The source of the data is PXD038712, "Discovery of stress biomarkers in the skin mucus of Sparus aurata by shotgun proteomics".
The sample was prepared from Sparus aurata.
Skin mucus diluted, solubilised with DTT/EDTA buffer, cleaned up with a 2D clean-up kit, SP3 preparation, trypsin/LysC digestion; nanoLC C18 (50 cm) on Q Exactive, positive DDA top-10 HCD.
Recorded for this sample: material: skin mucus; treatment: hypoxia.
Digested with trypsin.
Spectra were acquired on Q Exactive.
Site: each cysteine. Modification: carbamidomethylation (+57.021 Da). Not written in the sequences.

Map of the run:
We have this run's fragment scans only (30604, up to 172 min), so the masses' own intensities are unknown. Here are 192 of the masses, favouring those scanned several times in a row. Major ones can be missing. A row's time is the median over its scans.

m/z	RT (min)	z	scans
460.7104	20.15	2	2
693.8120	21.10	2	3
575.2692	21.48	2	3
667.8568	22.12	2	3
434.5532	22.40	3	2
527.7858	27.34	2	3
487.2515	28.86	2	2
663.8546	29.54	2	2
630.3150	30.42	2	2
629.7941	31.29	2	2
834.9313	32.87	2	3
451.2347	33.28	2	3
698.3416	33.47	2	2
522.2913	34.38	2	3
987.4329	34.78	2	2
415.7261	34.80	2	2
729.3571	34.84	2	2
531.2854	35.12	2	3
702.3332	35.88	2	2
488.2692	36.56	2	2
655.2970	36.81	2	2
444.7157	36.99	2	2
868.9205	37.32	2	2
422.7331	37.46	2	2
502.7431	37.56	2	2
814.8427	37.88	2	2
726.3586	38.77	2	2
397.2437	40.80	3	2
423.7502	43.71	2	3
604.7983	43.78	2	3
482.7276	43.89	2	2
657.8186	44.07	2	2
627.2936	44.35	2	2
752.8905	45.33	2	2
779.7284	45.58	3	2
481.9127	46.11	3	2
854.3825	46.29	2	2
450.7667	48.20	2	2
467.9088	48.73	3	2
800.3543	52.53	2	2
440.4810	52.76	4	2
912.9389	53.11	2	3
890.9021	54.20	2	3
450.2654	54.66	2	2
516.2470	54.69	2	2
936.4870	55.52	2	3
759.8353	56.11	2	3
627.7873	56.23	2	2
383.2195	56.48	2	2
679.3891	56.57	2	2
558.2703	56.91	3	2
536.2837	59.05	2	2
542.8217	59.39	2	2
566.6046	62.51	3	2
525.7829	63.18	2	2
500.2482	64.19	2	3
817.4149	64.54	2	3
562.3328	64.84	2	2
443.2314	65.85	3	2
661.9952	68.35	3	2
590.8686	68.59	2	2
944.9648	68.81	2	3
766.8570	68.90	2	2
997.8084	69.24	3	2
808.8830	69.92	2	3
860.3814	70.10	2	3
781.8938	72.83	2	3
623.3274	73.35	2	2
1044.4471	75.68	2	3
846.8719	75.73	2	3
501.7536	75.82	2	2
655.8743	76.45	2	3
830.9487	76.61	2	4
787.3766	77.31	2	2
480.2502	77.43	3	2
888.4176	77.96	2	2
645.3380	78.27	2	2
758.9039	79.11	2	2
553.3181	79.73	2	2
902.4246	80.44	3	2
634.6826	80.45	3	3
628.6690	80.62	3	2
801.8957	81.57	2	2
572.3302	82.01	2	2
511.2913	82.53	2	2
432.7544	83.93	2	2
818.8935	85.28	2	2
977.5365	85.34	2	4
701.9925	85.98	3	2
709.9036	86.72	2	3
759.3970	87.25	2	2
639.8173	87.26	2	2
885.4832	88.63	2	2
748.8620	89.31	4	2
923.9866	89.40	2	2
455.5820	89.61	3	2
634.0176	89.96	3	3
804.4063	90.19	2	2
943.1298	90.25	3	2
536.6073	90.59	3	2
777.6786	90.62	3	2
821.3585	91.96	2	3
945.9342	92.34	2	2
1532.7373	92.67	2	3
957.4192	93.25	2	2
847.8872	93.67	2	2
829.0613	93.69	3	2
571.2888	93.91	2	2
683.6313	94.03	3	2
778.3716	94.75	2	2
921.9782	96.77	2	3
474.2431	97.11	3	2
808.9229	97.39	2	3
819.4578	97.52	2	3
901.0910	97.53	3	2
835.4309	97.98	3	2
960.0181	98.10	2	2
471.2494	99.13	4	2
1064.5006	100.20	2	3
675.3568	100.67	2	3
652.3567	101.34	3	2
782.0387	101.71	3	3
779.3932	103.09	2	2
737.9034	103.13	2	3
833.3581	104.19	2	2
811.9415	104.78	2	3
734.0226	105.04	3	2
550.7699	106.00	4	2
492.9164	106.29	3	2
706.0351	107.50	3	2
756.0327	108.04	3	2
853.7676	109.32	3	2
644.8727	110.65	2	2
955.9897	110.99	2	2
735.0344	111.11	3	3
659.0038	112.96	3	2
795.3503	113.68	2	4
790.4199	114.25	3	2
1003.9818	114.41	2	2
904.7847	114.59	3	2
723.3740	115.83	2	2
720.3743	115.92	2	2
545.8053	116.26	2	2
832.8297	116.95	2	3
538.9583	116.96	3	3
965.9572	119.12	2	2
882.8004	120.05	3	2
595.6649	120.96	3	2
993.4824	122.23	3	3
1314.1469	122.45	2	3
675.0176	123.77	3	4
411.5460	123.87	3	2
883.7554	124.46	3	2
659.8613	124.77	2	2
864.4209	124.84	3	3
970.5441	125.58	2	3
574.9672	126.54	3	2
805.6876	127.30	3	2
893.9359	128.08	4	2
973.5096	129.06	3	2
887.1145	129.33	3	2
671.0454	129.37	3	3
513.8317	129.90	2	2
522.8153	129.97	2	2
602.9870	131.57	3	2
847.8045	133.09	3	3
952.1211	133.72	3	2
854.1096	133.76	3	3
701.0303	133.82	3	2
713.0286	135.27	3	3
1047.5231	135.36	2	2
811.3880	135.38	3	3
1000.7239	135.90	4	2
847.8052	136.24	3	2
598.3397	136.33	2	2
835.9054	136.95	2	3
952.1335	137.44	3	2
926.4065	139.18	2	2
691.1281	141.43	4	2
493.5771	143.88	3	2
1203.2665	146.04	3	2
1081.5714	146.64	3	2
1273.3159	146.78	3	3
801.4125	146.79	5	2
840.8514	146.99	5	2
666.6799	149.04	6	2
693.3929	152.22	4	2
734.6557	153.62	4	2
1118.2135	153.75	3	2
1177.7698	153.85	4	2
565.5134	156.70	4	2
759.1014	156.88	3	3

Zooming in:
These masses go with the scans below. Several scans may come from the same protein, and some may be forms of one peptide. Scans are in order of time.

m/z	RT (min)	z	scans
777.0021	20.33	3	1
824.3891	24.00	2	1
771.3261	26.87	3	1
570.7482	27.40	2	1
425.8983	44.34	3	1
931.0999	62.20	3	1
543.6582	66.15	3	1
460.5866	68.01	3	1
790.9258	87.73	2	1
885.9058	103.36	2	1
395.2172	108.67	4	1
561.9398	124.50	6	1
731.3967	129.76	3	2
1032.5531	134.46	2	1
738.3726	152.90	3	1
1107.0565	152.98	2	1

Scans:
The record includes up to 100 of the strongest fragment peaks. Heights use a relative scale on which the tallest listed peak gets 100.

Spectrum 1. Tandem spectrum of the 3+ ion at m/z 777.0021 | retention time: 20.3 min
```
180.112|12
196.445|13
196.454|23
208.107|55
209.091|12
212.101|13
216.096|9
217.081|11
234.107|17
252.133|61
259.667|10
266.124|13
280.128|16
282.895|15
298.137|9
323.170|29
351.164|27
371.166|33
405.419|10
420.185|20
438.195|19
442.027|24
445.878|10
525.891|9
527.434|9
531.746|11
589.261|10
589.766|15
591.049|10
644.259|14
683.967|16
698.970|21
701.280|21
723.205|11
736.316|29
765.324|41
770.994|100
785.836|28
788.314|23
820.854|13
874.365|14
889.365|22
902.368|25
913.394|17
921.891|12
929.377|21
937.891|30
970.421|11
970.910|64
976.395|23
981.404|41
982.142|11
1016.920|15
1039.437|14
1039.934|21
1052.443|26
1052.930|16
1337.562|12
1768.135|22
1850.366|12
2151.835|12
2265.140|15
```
Leading candidate: QPAASAGDRPEDSASTSGSADHQS - 99%
Labelled peaks: [(208.11, "b2-H2O"), (209.09, "b2-NH3"), (216.10, "y2-H2O"), (217.08, "y2-NH3"), (234.11, "y2"), (266.12, "internal HQ"), (280.13, "b3-NH3"), (351.16, "b4-NH3"), (371.17, "y3"), (438.20, "b5-NH3"), (531.75, "b11-H2O 2+"), (589.26, "b12-H2O 2+"), (644.26, "y6"), (701.28, "y7"), (770.99, "parent-H2O 3+"), (788.31, "y8"), (889.37, "y9"), (902.37, "y18 2+"), (913.39, "b20-H2O 2+"), (929.38, "y19-NH3 2+"), (937.89, "y19 2+"), (970.91, "b21-H2O 2+"), (976.40, "y10"), (981.40, "y20 2+"), (1016.92, "y21 2+"), (1039.44, "b22-H2O 2+"), (1039.93, "b22-NH3 2+"), (1052.44, "y22 2+")]

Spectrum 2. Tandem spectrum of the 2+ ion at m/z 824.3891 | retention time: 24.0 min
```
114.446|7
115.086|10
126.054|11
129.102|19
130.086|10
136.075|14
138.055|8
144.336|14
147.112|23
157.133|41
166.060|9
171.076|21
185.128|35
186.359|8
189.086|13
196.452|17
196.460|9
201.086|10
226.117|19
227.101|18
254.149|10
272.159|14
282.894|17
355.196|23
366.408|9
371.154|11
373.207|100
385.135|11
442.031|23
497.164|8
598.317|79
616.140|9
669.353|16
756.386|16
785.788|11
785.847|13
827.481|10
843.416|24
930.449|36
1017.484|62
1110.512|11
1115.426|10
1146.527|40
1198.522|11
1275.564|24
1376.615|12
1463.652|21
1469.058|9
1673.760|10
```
Leading candidate: ALSTEESSSSAPQPEK - 99%
Labelled peaks: [(129.10, "y1-H2O"), (130.09, "y1-NH3"), (147.11, "y1"), (157.13, "a2"), (171.08, "internal ST-H2O"), (185.13, "b2"), (189.09, "internal ST"), (226.12, "internal PQ"), (227.10, "internal PE"), (254.15, "b3-H2O"), (272.16, "b3"), (355.20, "b4-H2O"), (373.21, "b4"), (598.32, "y5"), (669.35, "y6"), (756.39, "y7"), (843.42, "y8"), (930.45, "y9"), (1017.48, "y10"), (1146.53, "y11"), (1275.56, "b13"), (1376.62, "y13"), (1463.65, "y14")]

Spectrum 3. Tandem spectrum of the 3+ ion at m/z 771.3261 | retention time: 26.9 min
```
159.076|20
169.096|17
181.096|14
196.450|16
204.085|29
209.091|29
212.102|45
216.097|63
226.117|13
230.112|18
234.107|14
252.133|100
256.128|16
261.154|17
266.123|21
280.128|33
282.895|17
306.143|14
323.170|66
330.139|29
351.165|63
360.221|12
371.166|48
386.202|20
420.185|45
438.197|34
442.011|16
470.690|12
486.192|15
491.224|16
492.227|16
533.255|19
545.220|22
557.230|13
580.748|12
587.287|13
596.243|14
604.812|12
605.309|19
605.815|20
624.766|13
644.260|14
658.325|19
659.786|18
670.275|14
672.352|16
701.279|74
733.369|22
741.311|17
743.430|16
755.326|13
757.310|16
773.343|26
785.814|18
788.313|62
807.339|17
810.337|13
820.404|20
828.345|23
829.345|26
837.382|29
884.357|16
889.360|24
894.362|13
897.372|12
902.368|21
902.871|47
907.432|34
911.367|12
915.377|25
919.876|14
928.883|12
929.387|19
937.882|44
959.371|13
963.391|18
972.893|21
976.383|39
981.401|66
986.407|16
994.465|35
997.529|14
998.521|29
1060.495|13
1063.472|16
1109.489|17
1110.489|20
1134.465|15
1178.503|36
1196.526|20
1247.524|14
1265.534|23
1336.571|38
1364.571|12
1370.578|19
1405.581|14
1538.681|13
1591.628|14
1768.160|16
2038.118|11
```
Against scan 1, the neutral mass is about 17.03 Da lighter. Recurring here: that scan's y3, y6, y7, y8, y9, y18 2+, y19 2+ and y20 2+.
Leading candidate: [-17.0265]-QPAASAGDRPEDSASTSGSADHQS - 99%
Labelled peaks: [(159.08, "internal AS"), (169.10, "internal PA"), (181.10, "a2"), (209.09, "b2"), (212.10, "internal AAS-H2O"), (216.10, "y2-H2O"), (230.11, "internal AAS"), (234.11, "y2"), (252.13, "a3"), (266.12, "internal HQ"), (280.13, "b3"), (323.17, "a4"), (351.17, "b4"), (371.17, "y3"), (420.19, "b5-H2O"), (438.20, "b5"), (486.19, "y4"), (491.22, "b6-H2O"), (557.23, "y5"), (580.75, "b12-H2O 2+"), (644.26, "y6"), (659.79, "b14-H2O 2+"), (701.28, "y7"), (788.31, "y8"), (807.34, "y16-H2O 2+"), (837.38, "b9"), (889.36, "y9"), (902.37, "y18 2+"), (928.88, "y19-H2O 2+"), (929.39, "y19-H2O 2+ isotope"), (937.88, "y19 2+"), (959.37, "y10-NH3"), (972.89, "y20-NH3 2+"), (981.40, "y20 2+"), (1063.47, "b11"), (1134.47, "y12"), (1178.50, "b12"), (1247.52, "b13-H2O"), (1265.53, "b13"), (1336.57, "b14"), (1405.58, "b15-H2O")]

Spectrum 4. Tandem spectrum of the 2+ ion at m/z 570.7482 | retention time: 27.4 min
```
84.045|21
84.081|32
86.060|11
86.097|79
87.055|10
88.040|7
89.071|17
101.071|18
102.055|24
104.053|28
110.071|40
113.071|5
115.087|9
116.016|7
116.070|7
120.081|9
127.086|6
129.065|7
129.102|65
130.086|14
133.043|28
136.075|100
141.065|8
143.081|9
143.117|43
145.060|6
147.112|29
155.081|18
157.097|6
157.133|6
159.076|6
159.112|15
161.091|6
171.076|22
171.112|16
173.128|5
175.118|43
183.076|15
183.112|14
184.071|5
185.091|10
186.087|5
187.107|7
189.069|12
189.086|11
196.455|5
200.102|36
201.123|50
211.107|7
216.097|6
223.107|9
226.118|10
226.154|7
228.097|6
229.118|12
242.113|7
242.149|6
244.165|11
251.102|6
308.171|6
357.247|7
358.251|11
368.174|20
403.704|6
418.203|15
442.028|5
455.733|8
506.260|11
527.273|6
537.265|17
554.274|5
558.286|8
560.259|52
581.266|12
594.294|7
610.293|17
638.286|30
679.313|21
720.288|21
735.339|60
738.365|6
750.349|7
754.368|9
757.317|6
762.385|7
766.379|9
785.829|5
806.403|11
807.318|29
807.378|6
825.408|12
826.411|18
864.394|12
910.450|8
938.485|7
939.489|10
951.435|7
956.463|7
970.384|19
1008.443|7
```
Leading candidate: GIYSCPQCR - 99%
Labelled peaks: [(84.05, "imm(Q-NH3)"), (86.10, "imm(L/I)"), (101.07, "imm(Q)"), (133.04, "imm(C(cam))"), (136.08, "imm(Y)"), (143.12, "a2"), (171.11, "b2"), (175.12, "y1"), (560.26, "y4"), (720.29, "y5"), (807.32, "y6"), (970.38, "y7")]
Apparently also in the isolation window: GSIHTCSCAPGYGGER [z=3] - b2 145.06, y4 418.20, y5 581.27, y6 638.29, y7 735.34

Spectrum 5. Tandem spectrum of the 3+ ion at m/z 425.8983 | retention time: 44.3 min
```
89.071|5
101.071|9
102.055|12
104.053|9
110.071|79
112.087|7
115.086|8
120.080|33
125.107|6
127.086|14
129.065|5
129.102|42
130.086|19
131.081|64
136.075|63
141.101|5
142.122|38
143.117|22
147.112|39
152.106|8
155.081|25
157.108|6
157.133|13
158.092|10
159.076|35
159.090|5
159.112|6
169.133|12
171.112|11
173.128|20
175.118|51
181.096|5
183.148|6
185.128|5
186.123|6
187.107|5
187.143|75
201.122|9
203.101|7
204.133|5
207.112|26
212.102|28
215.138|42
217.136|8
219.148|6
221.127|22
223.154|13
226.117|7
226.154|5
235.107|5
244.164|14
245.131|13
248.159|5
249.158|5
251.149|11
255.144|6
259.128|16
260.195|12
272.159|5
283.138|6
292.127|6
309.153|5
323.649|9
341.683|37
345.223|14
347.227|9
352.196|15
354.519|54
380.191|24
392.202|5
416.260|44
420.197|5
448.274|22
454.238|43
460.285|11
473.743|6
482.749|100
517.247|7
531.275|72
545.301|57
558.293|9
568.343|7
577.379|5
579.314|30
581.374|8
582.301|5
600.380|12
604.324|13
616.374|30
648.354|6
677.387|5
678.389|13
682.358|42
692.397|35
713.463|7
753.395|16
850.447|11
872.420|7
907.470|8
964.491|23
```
Leading candidate: ITPGGPAHEAGLR - 99%
Labelled peaks: [(102.06, "imm(E)"), (110.07, "imm(H)"), (112.09, "imm(R-NH3)"), (157.11, "y1-H2O"), (158.09, "y1-NH3"), (175.12, "y1"), (187.14, "a2"), (212.10, "internal PGG"), (215.14, "b2"), (226.12, "internal GPA"), (283.14, "internal GGPA"), (309.15, "internal PGGP"), (341.68, "y6 2+"), (345.22, "y3"), (354.52, "y11 3+"), (380.19, "internal PGGPA"), (416.26, "y4"), (454.24, "y9 2+"), (473.74, "y10-H2O 2+"), (482.75, "y10 2+"), (517.25, "internal PGGPAH"), (531.28, "y11 2+"), (545.30, "y5"), (682.36, "y6"), (753.40, "y7"), (850.45, "y8"), (907.47, "y9"), (964.49, "y10")]

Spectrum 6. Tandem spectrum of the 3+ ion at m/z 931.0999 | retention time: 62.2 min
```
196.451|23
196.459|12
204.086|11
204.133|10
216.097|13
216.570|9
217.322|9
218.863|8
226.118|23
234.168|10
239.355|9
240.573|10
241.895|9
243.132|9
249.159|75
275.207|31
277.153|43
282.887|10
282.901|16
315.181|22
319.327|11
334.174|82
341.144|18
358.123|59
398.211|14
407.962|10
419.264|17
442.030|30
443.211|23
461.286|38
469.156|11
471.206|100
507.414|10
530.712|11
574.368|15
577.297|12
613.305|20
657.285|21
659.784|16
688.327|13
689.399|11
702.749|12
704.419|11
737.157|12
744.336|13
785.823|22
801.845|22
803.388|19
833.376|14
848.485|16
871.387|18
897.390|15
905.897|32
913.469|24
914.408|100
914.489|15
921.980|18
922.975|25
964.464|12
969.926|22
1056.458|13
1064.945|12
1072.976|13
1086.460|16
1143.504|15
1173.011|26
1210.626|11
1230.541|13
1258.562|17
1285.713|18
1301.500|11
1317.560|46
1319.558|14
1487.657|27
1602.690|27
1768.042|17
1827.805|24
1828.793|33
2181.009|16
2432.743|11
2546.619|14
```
Leading candidate: LYGLGSGSTQPQN[+0.9840]GISSSGQEETNNKH - 99%
Labelled peaks: [(249.16, "a2"), (277.15, "b2"), (334.17, "b3"), (341.14, "internal PQN[+0.9840]"), (398.21, "y3"), (613.31, "y5"), (744.34, "y14 2+"), (801.85, "y15 2+"), (871.39, "y7"), (905.90, "y17-NH3 2+"), (914.41, "y17 2+"), (964.46, "b10"), (969.93, "y18-NH3 2+"), (1056.46, "y9"), (1143.50, "y10"), (1173.01, "y23 2+"), (1230.54, "y11"), (1317.56, "y12"), (1487.66, "y14"), (1602.69, "y15"), (1827.81, "y17"), (1828.79, "y17 isotope")]

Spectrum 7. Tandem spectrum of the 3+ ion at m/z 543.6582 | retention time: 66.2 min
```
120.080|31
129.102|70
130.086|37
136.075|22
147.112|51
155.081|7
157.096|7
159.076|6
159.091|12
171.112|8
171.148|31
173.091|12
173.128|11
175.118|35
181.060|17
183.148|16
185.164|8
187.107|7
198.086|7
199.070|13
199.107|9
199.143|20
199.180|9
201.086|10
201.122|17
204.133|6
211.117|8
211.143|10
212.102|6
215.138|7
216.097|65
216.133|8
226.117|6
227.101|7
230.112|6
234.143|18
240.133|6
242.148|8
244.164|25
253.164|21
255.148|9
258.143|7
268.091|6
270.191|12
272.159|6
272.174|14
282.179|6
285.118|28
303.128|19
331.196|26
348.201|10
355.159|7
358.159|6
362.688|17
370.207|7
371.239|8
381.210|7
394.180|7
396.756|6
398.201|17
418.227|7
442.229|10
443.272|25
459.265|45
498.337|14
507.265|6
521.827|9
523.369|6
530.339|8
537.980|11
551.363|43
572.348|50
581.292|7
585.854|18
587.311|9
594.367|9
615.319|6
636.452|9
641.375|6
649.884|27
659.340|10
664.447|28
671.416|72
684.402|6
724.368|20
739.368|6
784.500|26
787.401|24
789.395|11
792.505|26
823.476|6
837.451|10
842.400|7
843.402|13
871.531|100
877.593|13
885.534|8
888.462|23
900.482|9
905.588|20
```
Leading candidate: LRPIAIQLHQQPSK - 99%
Labelled peaks: [(129.10, "y1-H2O"), (130.09, "y1-NH3"), (147.11, "y1"), (157.10, "y3-H2O 2+"), (175.12, "b3-H2O 2+"), (216.13, "y2-H2O"), (234.14, "y2"), (253.16, "b2-NH3"), (270.19, "b2"), (282.18, "internal PIA"), (331.20, "y3"), (362.69, "y6 2+"), (394.18, "internal HQQ"), (396.76, "b7 2+"), (442.23, "y4-NH3"), (507.27, "internal QLHQ"), (521.83, "b9 2+"), (523.37, "a5"), (537.98, "parent-NH3 3+"), (551.36, "b5"), (585.85, "b10 2+"), (587.31, "y5"), (636.45, "a6"), (641.38, "b11-NH3 2+"), (649.88, "b11 2+"), (664.45, "b6"), (724.37, "y6"), (792.51, "b7"), (837.45, "y7"), (877.59, "a8"), (905.59, "b8")]

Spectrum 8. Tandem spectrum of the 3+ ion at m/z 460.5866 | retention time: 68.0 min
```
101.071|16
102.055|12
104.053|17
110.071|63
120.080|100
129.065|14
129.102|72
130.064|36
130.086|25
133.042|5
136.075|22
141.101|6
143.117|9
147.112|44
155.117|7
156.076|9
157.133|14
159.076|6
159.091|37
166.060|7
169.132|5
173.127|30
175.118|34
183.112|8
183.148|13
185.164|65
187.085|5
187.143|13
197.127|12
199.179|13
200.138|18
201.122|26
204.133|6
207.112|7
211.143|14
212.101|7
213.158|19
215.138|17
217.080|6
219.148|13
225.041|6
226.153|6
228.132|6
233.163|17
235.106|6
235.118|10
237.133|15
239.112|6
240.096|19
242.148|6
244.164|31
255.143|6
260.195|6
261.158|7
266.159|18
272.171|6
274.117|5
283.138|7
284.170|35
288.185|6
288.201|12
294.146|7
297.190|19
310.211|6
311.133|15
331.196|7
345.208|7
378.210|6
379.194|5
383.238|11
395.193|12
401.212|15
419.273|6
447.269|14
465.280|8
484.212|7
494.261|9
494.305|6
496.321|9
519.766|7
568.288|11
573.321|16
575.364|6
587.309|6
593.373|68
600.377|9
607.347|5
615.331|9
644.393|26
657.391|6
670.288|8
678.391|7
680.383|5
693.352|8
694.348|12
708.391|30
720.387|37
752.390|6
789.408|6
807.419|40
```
Leading candidate: QQASSWVPLVHK - 90%
Labelled peaks: [(101.07, "a1"), (110.07, "imm(H)"), (129.10, "y1-H2O"), (130.09, "y1-NH3"), (147.11, "y1"), (159.09, "imm(W)"), (239.11, "b2-H2O"), (240.10, "b2-NH3"), (266.16, "y2-H2O"), (284.17, "y2"), (297.19, "y5 2+"), (310.21, "internal VPL"), (311.13, "b3-NH3"), (383.24, "y3"), (447.27, "internal PLVH"), (484.21, "b5-H2O"), (496.32, "y4"), (593.37, "y5"), (670.29, "b6-H2O")]
Apparently also in the isolation window: LSFIDTPK [z=2] - b2 201.12, y2 244.16, y3 345.21, y5 573.32, y6 720.39, y7 807.42

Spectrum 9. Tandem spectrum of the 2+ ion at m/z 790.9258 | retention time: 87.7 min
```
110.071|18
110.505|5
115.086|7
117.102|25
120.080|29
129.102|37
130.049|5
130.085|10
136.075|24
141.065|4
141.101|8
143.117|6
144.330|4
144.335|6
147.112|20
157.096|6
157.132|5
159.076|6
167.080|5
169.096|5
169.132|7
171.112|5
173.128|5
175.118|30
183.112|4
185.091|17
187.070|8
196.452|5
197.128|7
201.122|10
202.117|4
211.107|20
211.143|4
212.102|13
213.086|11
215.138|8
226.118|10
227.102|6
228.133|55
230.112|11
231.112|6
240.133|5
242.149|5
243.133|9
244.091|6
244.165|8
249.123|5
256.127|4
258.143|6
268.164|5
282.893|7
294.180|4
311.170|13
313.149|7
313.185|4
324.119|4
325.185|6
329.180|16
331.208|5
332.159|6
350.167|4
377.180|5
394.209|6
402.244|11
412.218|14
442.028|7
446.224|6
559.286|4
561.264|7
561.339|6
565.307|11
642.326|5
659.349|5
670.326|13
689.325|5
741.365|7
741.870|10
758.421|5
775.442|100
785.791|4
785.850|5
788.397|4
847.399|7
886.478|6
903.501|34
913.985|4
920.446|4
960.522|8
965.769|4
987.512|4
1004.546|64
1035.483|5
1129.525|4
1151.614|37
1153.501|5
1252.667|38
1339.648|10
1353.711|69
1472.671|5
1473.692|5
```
Leading candidate: VQTTFTQPLYAGVR - 99%
Labelled peaks: [(120.08, "imm(F)"), (129.10, "internal GV-CO"), (136.08, "imm(Y)"), (157.10, "internal GV"), (175.12, "y1"), (202.12, "internal QT-CO"), (211.11, "b2-NH3"), (211.14, "internal PL"), (212.10, "internal QT-H2O"), (226.12, "internal QP"), (228.13, "b2"), (230.11, "internal QT"), (231.11, "internal TF-H2O"), (249.12, "internal TF"), (311.17, "b3-H2O"), (329.18, "b3"), (331.21, "y3"), (332.16, "internal TTF-H2O"), (350.17, "internal TTF"), (377.18, "internal FTQ"), (402.24, "y4"), (412.22, "b4-H2O"), (559.29, "b5-H2O"), (565.31, "y5"), (758.42, "y7-NH3"), (775.44, "y7"), (788.40, "b7-H2O"), (886.48, "y8-NH3"), (903.50, "y8"), (987.51, "y9-NH3"), (1004.55, "y9"), (1151.61, "y10"), (1252.67, "y11"), (1353.71, "y12")]

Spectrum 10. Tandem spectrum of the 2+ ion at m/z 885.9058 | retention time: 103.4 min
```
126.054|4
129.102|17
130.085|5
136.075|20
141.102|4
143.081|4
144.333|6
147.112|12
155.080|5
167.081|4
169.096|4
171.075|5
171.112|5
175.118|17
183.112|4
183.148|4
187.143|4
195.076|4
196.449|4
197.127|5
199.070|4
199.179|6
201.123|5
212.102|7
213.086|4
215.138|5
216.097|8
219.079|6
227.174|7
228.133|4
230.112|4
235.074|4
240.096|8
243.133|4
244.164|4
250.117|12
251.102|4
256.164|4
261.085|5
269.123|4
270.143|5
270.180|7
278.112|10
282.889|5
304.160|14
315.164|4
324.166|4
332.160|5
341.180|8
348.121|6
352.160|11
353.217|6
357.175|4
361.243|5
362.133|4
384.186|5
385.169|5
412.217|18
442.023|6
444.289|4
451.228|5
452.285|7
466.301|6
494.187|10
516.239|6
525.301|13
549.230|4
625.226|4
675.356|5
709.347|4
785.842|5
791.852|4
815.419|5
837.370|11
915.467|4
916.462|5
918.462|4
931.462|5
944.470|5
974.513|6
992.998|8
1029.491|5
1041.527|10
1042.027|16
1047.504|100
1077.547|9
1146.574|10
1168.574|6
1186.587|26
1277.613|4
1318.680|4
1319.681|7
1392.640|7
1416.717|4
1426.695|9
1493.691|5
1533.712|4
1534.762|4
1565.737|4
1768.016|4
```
Leading candidate: NYTDMVPLGTYPDER - 99%
Labelled peaks: [(136.08, "imm(Y)"), (175.12, "y1"), (250.12, "a2"), (261.09, "b2-NH3"), (278.11, "b2"), (304.16, "y2"), (348.12, "internal TDM"), (362.13, "b3-NH3"), (494.19, "b4"), (516.24, "y4"), (625.23, "b5"), (837.37, "y7"), (1029.49, "y9-H2O"), (1047.50, "y9"), (1146.57, "y10"), (1277.61, "y11"), (1392.64, "y12"), (1493.69, "y13")]

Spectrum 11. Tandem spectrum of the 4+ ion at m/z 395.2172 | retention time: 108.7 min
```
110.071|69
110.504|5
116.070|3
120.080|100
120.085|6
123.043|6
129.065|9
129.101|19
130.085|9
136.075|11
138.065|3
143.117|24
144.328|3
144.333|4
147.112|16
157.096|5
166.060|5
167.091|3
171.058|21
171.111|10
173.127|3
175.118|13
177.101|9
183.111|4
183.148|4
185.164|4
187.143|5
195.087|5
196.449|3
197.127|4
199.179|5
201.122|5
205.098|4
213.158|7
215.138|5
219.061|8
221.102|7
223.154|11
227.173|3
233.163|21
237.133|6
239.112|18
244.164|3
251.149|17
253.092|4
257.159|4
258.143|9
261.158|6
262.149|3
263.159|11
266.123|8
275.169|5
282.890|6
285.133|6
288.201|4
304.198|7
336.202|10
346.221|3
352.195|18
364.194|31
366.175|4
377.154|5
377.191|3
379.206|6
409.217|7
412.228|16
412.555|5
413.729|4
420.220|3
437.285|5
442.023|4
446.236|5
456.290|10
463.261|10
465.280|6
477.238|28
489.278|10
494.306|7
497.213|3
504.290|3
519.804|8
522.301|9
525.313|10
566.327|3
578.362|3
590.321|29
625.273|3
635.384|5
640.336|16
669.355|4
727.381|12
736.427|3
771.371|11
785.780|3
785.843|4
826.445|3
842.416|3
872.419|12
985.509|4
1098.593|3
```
Leading candidate: AGLTHIITMDLHQK - 85%; or AGLTHLITMDLHQK - 15%
Labelled peaks for the first candidate: [(110.07, "imm(H)"), (129.07, "b2"), (129.10, "y1-H2O"), (130.09, "y1-NH3"), (147.11, "y1"), (257.16, "y2-H2O"), (258.14, "y2-NH3"), (263.16, "y4 2+"), (275.17, "y2"), (352.20, "internal LTH"), (366.18, "internal DLH"), (377.19, "y6-H2O 2+"), (379.21, "internal LHQ"), (409.22, "internal GLTH"), (412.23, "y3"), (412.56, "y10 3+"), (446.24, "y11 3+"), (465.28, "internal LTHI"), (497.21, "internal MDLH"), (525.31, "y4"), (640.34, "y5"), (771.37, "y6"), (872.42, "y7"), (985.51, "y8"), (1098.59, "y9")]

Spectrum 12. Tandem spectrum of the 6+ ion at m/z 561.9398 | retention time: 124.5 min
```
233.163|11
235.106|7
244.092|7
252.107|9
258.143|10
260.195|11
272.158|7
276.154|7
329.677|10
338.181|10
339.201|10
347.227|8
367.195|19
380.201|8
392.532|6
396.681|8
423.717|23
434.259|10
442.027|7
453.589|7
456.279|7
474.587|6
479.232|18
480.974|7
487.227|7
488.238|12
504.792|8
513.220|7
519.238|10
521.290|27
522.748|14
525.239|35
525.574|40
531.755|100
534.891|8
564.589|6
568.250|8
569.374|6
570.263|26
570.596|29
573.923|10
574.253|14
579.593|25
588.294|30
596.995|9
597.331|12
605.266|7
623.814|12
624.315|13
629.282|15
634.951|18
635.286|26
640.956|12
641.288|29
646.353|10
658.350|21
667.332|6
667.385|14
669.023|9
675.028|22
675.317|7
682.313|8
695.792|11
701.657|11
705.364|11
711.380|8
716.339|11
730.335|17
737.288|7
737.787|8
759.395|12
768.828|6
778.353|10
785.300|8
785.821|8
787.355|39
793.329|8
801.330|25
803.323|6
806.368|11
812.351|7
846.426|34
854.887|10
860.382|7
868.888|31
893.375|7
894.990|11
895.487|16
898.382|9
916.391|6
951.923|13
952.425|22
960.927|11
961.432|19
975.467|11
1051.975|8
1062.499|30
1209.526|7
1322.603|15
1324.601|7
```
Leading candidate: LSHTEDHNQFLHNYPSLSALSESTHSSSIK - 99%
Labelled peaks: [(252.11, "internal HN"), (260.20, "y2"), (272.16, "internal LSA"), (329.68, "y6 2+"), (338.18, "b3"), (347.23, "y3"), (380.20, "y7 2+"), (392.53, "y11 3+"), (423.72, "y8 2+"), (434.26, "y4"), (479.23, "y9-H2O 2+"), (487.23, "b12 3+"), (488.24, "y9 2+"), (521.29, "y5"), (522.75, "y10-H2O 2+"), (525.24, "b13 3+"), (525.57, "b13 3+ isotope"), (531.76, "y10 2+"), (579.59, "b14 3+"), (588.29, "y11 2+"), (605.27, "b10 2+"), (623.81, "y12 2+"), (624.32, "y12 2+ isotope"), (640.96, "b16 3+"), (658.35, "y6"), (667.33, "y13 2+"), (730.34, "b12 2+"), (759.40, "y7"), (778.35, "b13-H2O 2+"), (787.36, "b13 2+"), (846.43, "y8"), (860.38, "b14-NH3 2+"), (868.89, "b14 2+"), (916.39, "b8-H2O"), (951.92, "b16-H2O 2+"), (952.43, "b16-H2O 2+ isotope"), (960.93, "b16 2+"), (961.43, "b16 2+ isotope"), (975.47, "y9"), (1051.98, "b18-H2O 2+"), (1062.50, "y10"), (1209.53, "b10"), (1322.60, "b11")]

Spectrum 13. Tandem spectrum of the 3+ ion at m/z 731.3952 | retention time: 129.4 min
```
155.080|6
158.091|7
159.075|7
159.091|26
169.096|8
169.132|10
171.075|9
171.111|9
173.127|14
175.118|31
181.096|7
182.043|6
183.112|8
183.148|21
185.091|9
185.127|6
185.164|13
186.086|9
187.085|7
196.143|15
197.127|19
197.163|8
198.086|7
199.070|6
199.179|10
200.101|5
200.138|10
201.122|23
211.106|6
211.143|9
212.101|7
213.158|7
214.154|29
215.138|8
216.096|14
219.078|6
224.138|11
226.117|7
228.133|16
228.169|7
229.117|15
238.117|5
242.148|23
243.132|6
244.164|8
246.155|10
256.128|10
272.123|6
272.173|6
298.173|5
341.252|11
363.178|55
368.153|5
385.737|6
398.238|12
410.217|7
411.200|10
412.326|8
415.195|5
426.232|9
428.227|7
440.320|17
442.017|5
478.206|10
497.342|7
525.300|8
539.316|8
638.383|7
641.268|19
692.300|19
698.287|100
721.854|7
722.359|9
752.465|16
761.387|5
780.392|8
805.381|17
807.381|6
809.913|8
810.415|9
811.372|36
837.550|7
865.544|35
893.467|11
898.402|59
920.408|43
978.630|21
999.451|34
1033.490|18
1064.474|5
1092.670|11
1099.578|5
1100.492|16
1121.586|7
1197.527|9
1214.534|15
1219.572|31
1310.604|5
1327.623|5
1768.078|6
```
Leading candidate: KVIVGPTGILNTTSLGYDGMR - 99%
Labelled peaks: [(155.08, "internal GP"), (158.09, "y1-NH3"), (159.08, "internal TG"), (171.11, "internal GI"), (173.13, "internal SL-CO"), (175.12, "y1"), (183.11, "internal SL-H2O"), (185.16, "internal VI-CO"), (198.09, "internal NT-H2O"), (200.14, "internal LN-CO"), (201.12, "internal SL"), (211.14, "b2-NH3"), (213.16, "internal VI"), (216.10, "internal NT"), (228.13, "internal LN"), (228.17, "b2"), (238.12, "internal GPT-H2O"), (256.13, "internal GPT"), (341.25, "b3"), (363.18, "y3"), (398.24, "internal GILN"), (412.33, "a4"), (440.32, "b4"), (478.21, "y4"), (497.34, "b5"), (641.27, "y5"), (698.29, "y6"), (752.47, "b8"), (811.37, "y7"), (837.55, "a9"), (865.54, "b9"), (898.40, "y8"), (978.63, "b10"), (999.45, "y9"), (1092.67, "b11"), (1100.49, "y10"), (1214.53, "y11"), (1310.60, "y12-NH3"), (1327.62, "y12")]

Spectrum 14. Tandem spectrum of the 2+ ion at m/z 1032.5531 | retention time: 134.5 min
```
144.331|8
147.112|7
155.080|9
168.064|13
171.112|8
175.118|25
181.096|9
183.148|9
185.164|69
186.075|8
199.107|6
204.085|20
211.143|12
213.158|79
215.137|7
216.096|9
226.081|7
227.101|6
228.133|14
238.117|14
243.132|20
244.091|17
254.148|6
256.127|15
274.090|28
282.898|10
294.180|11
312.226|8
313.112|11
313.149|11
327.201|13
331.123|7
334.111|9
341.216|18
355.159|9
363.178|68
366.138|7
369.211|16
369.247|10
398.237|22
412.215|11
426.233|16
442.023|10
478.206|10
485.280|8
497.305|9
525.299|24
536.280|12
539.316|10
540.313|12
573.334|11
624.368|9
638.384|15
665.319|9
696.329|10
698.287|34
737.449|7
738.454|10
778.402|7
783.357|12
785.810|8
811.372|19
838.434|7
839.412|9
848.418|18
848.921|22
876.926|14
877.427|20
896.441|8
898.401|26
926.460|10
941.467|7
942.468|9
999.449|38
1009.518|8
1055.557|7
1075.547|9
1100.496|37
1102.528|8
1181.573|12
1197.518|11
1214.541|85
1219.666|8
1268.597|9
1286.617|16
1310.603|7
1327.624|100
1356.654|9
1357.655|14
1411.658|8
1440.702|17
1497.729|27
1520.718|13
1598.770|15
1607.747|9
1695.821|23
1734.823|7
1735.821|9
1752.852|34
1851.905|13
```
Compared with scan 13, this peptide measures about 128.07 Da lighter. The peaks in common include that scan's y4, y6, y7, y8, y9, y10, y11 and y12.
Leading candidate: VIVGPTGILNTTSLGYDGMR - 90%
Labelled peaks: [(155.08, "internal GP"), (171.11, "internal GI"), (175.12, "y1"), (181.10, "internal PT-H2O"), (185.16, "a2"), (199.11, "internal PT"), (213.16, "b2"), (216.10, "internal NT"), (228.13, "internal LN"), (238.12, "internal GPT-H2O"), (254.15, "internal VGP"), (256.13, "internal GPT"), (312.23, "b3"), (313.15, "internal GPTG"), (341.22, "internal ILN"), (363.18, "y3"), (369.21, "internal PTGI"), (369.25, "b4"), (398.24, "internal GILN"), (478.21, "y4"), (624.37, "b7"), (698.29, "y6"), (737.45, "b8"), (811.37, "y7"), (839.41, "y16-H2O 2+"), (848.42, "y16 2+"), (848.92, "y16 2+ isotope"), (876.93, "y17 2+"), (877.43, "y17 2+ isotope"), (898.40, "y8"), (926.46, "y18 2+"), (999.45, "y9"), (1100.50, "y10"), (1197.52, "y11-NH3"), (1214.54, "y11"), (1310.60, "y12-NH3"), (1327.62, "y12"), (1440.70, "y13"), (1497.73, "y14"), (1598.77, "y15"), (1695.82, "y16"), (1734.82, "y17-H2O"), (1735.82, "y17-NH3"), (1752.85, "y17"), (1851.91, "y18")]

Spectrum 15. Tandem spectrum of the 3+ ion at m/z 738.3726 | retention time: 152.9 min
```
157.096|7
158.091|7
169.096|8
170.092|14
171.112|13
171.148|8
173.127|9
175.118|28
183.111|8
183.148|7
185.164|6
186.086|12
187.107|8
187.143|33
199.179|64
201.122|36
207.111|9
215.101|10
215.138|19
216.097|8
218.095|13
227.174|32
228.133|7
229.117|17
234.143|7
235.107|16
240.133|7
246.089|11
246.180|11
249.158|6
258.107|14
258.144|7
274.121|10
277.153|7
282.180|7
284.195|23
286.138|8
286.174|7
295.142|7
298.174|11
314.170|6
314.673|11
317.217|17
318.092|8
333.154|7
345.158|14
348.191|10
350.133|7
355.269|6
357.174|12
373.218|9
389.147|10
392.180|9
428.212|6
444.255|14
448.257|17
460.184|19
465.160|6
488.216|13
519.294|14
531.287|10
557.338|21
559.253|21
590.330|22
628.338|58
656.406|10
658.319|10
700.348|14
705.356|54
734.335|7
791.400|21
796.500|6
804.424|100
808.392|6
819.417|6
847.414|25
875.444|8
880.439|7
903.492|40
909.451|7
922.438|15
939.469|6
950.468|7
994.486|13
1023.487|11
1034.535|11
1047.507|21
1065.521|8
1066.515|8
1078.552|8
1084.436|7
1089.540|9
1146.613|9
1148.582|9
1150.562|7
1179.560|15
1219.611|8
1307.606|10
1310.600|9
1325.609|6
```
Leading candidate: IIGVDSDFFANMVVDAAMAVK - 99%
Labelled peaks: [(199.18, "a2"), (227.17, "b2"), (246.18, "y2"), (258.11, "internal DAA"), (274.12, "internal AAM"), (284.20, "b3"), (286.14, "internal VDA"), (314.17, "internal VVD"), (317.22, "y3"), (318.09, "internal DSD"), (333.15, "internal FAN"), (345.16, "internal NMV"), (350.13, "internal SDF"), (357.17, "internal VDAA"), (389.15, "internal DAAM"), (448.26, "y4"), (465.16, "internal DSDF"), (519.29, "y5"), (590.33, "y6"), (700.35, "b7"), (705.36, "y7"), (804.42, "y8"), (819.42, "a8"), (847.41, "b8"), (903.49, "y9"), (994.49, "b9"), (1034.54, "y10"), (1047.51, "b10-H2O"), (1065.52, "b10"), (1148.58, "y11"), (1179.56, "b11"), (1219.61, "y12"), (1310.60, "b12")]

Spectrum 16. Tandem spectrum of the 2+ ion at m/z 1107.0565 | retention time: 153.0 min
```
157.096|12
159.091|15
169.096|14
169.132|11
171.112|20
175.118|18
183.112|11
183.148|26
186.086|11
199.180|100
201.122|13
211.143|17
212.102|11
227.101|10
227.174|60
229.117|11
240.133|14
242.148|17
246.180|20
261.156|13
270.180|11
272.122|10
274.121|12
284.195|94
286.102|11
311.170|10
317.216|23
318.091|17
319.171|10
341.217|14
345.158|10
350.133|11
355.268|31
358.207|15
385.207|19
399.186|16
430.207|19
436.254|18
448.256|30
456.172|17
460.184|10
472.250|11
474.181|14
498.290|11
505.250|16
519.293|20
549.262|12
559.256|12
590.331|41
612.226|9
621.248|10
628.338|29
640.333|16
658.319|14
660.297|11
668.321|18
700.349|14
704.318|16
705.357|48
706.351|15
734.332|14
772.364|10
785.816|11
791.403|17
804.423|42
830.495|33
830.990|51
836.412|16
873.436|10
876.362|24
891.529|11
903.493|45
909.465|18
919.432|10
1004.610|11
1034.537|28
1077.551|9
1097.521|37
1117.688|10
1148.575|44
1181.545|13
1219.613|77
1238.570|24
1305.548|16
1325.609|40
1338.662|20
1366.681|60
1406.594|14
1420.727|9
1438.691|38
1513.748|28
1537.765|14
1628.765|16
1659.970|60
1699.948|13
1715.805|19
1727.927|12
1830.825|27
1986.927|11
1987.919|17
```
The same neutral mass as scan 15, at another charge and at about the same time. The peaks in common include scan 15's y5, y6, y7, y8, y9, y10, y11 and y12.
Leading candidate: IIGVDSDFFANMVVDAAMAVK - 99%
Labelled peaks: [(199.18, "a2"), (227.17, "b2"), (246.18, "y2"), (270.18, "internal IGV"), (272.12, "internal GVD"), (274.12, "internal AAM"), (284.20, "b3"), (317.22, "y3"), (318.09, "internal DSD"), (345.16, "internal NMV"), (350.13, "internal SDF"), (385.21, "internal IGVD"), (448.26, "y4"), (498.29, "b5"), (519.29, "y5"), (590.33, "y6"), (700.35, "b7"), (705.36, "y7"), (804.42, "y8"), (903.49, "y9"), (1034.54, "y10"), (1148.58, "y11"), (1219.61, "y12"), (1366.68, "y13"), (1513.75, "y14"), (1628.77, "y15"), (1715.81, "y16"), (1830.83, "y17"), (1986.93, "y19"), (1987.92, "y19 isotope")]
Apparently also in the isolation window: LQPPSGSELPAFNPILPPAAVTQILLLANPNK [z=3] - b2 242.15, y2 261.16, y3 358.21, b4 436.25, y4 472.25, b9 909.47, b11 1077.55, b13 1338.66, y16 1659.97

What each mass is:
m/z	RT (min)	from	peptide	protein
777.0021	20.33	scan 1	QPAASAGDRPEDSASTSGSADHQS	FNTB
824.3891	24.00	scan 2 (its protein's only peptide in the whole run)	ALSTEESSSSAPQPEK	tacc1 (rests on one peptide)
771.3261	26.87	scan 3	[-17.0265]-QPAASAGDRPEDSASTSGSADHQS	FNTB
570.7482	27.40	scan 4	GIYSCPQCR	a variant or close relative of Tripartite motif-containing protein 16-like (A0A671U8V9)
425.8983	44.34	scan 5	ITPGGPAHEAGLR	TAX1BP3
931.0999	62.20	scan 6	LYGLGSGSTQPQN[+0.9840]GISSSGQEETNNKH	CNOT8
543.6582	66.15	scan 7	LRPIAIQLHQQPSK	Uncharacterized protein (A0A671WVG5)
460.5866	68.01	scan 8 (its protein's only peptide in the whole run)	QQASSWVPLVHK	SFRP1 (rests on one peptide)
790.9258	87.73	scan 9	VQTTFTQPLYAGVR	a variant or close relative of Tripartite motif-containing protein 16-like (A0A671U8V9)
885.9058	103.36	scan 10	NYTDMVPLGTYPDER	Uncharacterized protein (A0A671WVG5)
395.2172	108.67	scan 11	AGLTHIITMDLHQK	PRPSAP1
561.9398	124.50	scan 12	LSHTEDHNQFLHNYPSLSALSESTHSSSIK	Tripartite motif-containing protein 16-like (A0A671U8V9)
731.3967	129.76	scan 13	KVIVGPTGILNTTSLGYDGMR	Uncharacterized protein (A0A671WVG5)
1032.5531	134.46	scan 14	VIVGPTGILNTTSLGYDGMR	Uncharacterized protein (A0A671WVG5)
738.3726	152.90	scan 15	IIGVDSDFFANMVVDAAMAVK	TCP1
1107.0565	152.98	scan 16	IIGVDSDFFANMVVDAAMAVK	TCP1

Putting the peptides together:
- Scans 4, 9 and 12: 3 peptides of Tripartite motif-containing protein 16-like (LOC115581352, A0A671U8V9) or of its close relatives.
- Scans 7, 10, 13 and 14: 4 peptides of Uncharacterized protein (LOC115573999, A0A671WVG5). These scans cover residues 347-360, 439-459 and 632-646 of its 695 residues.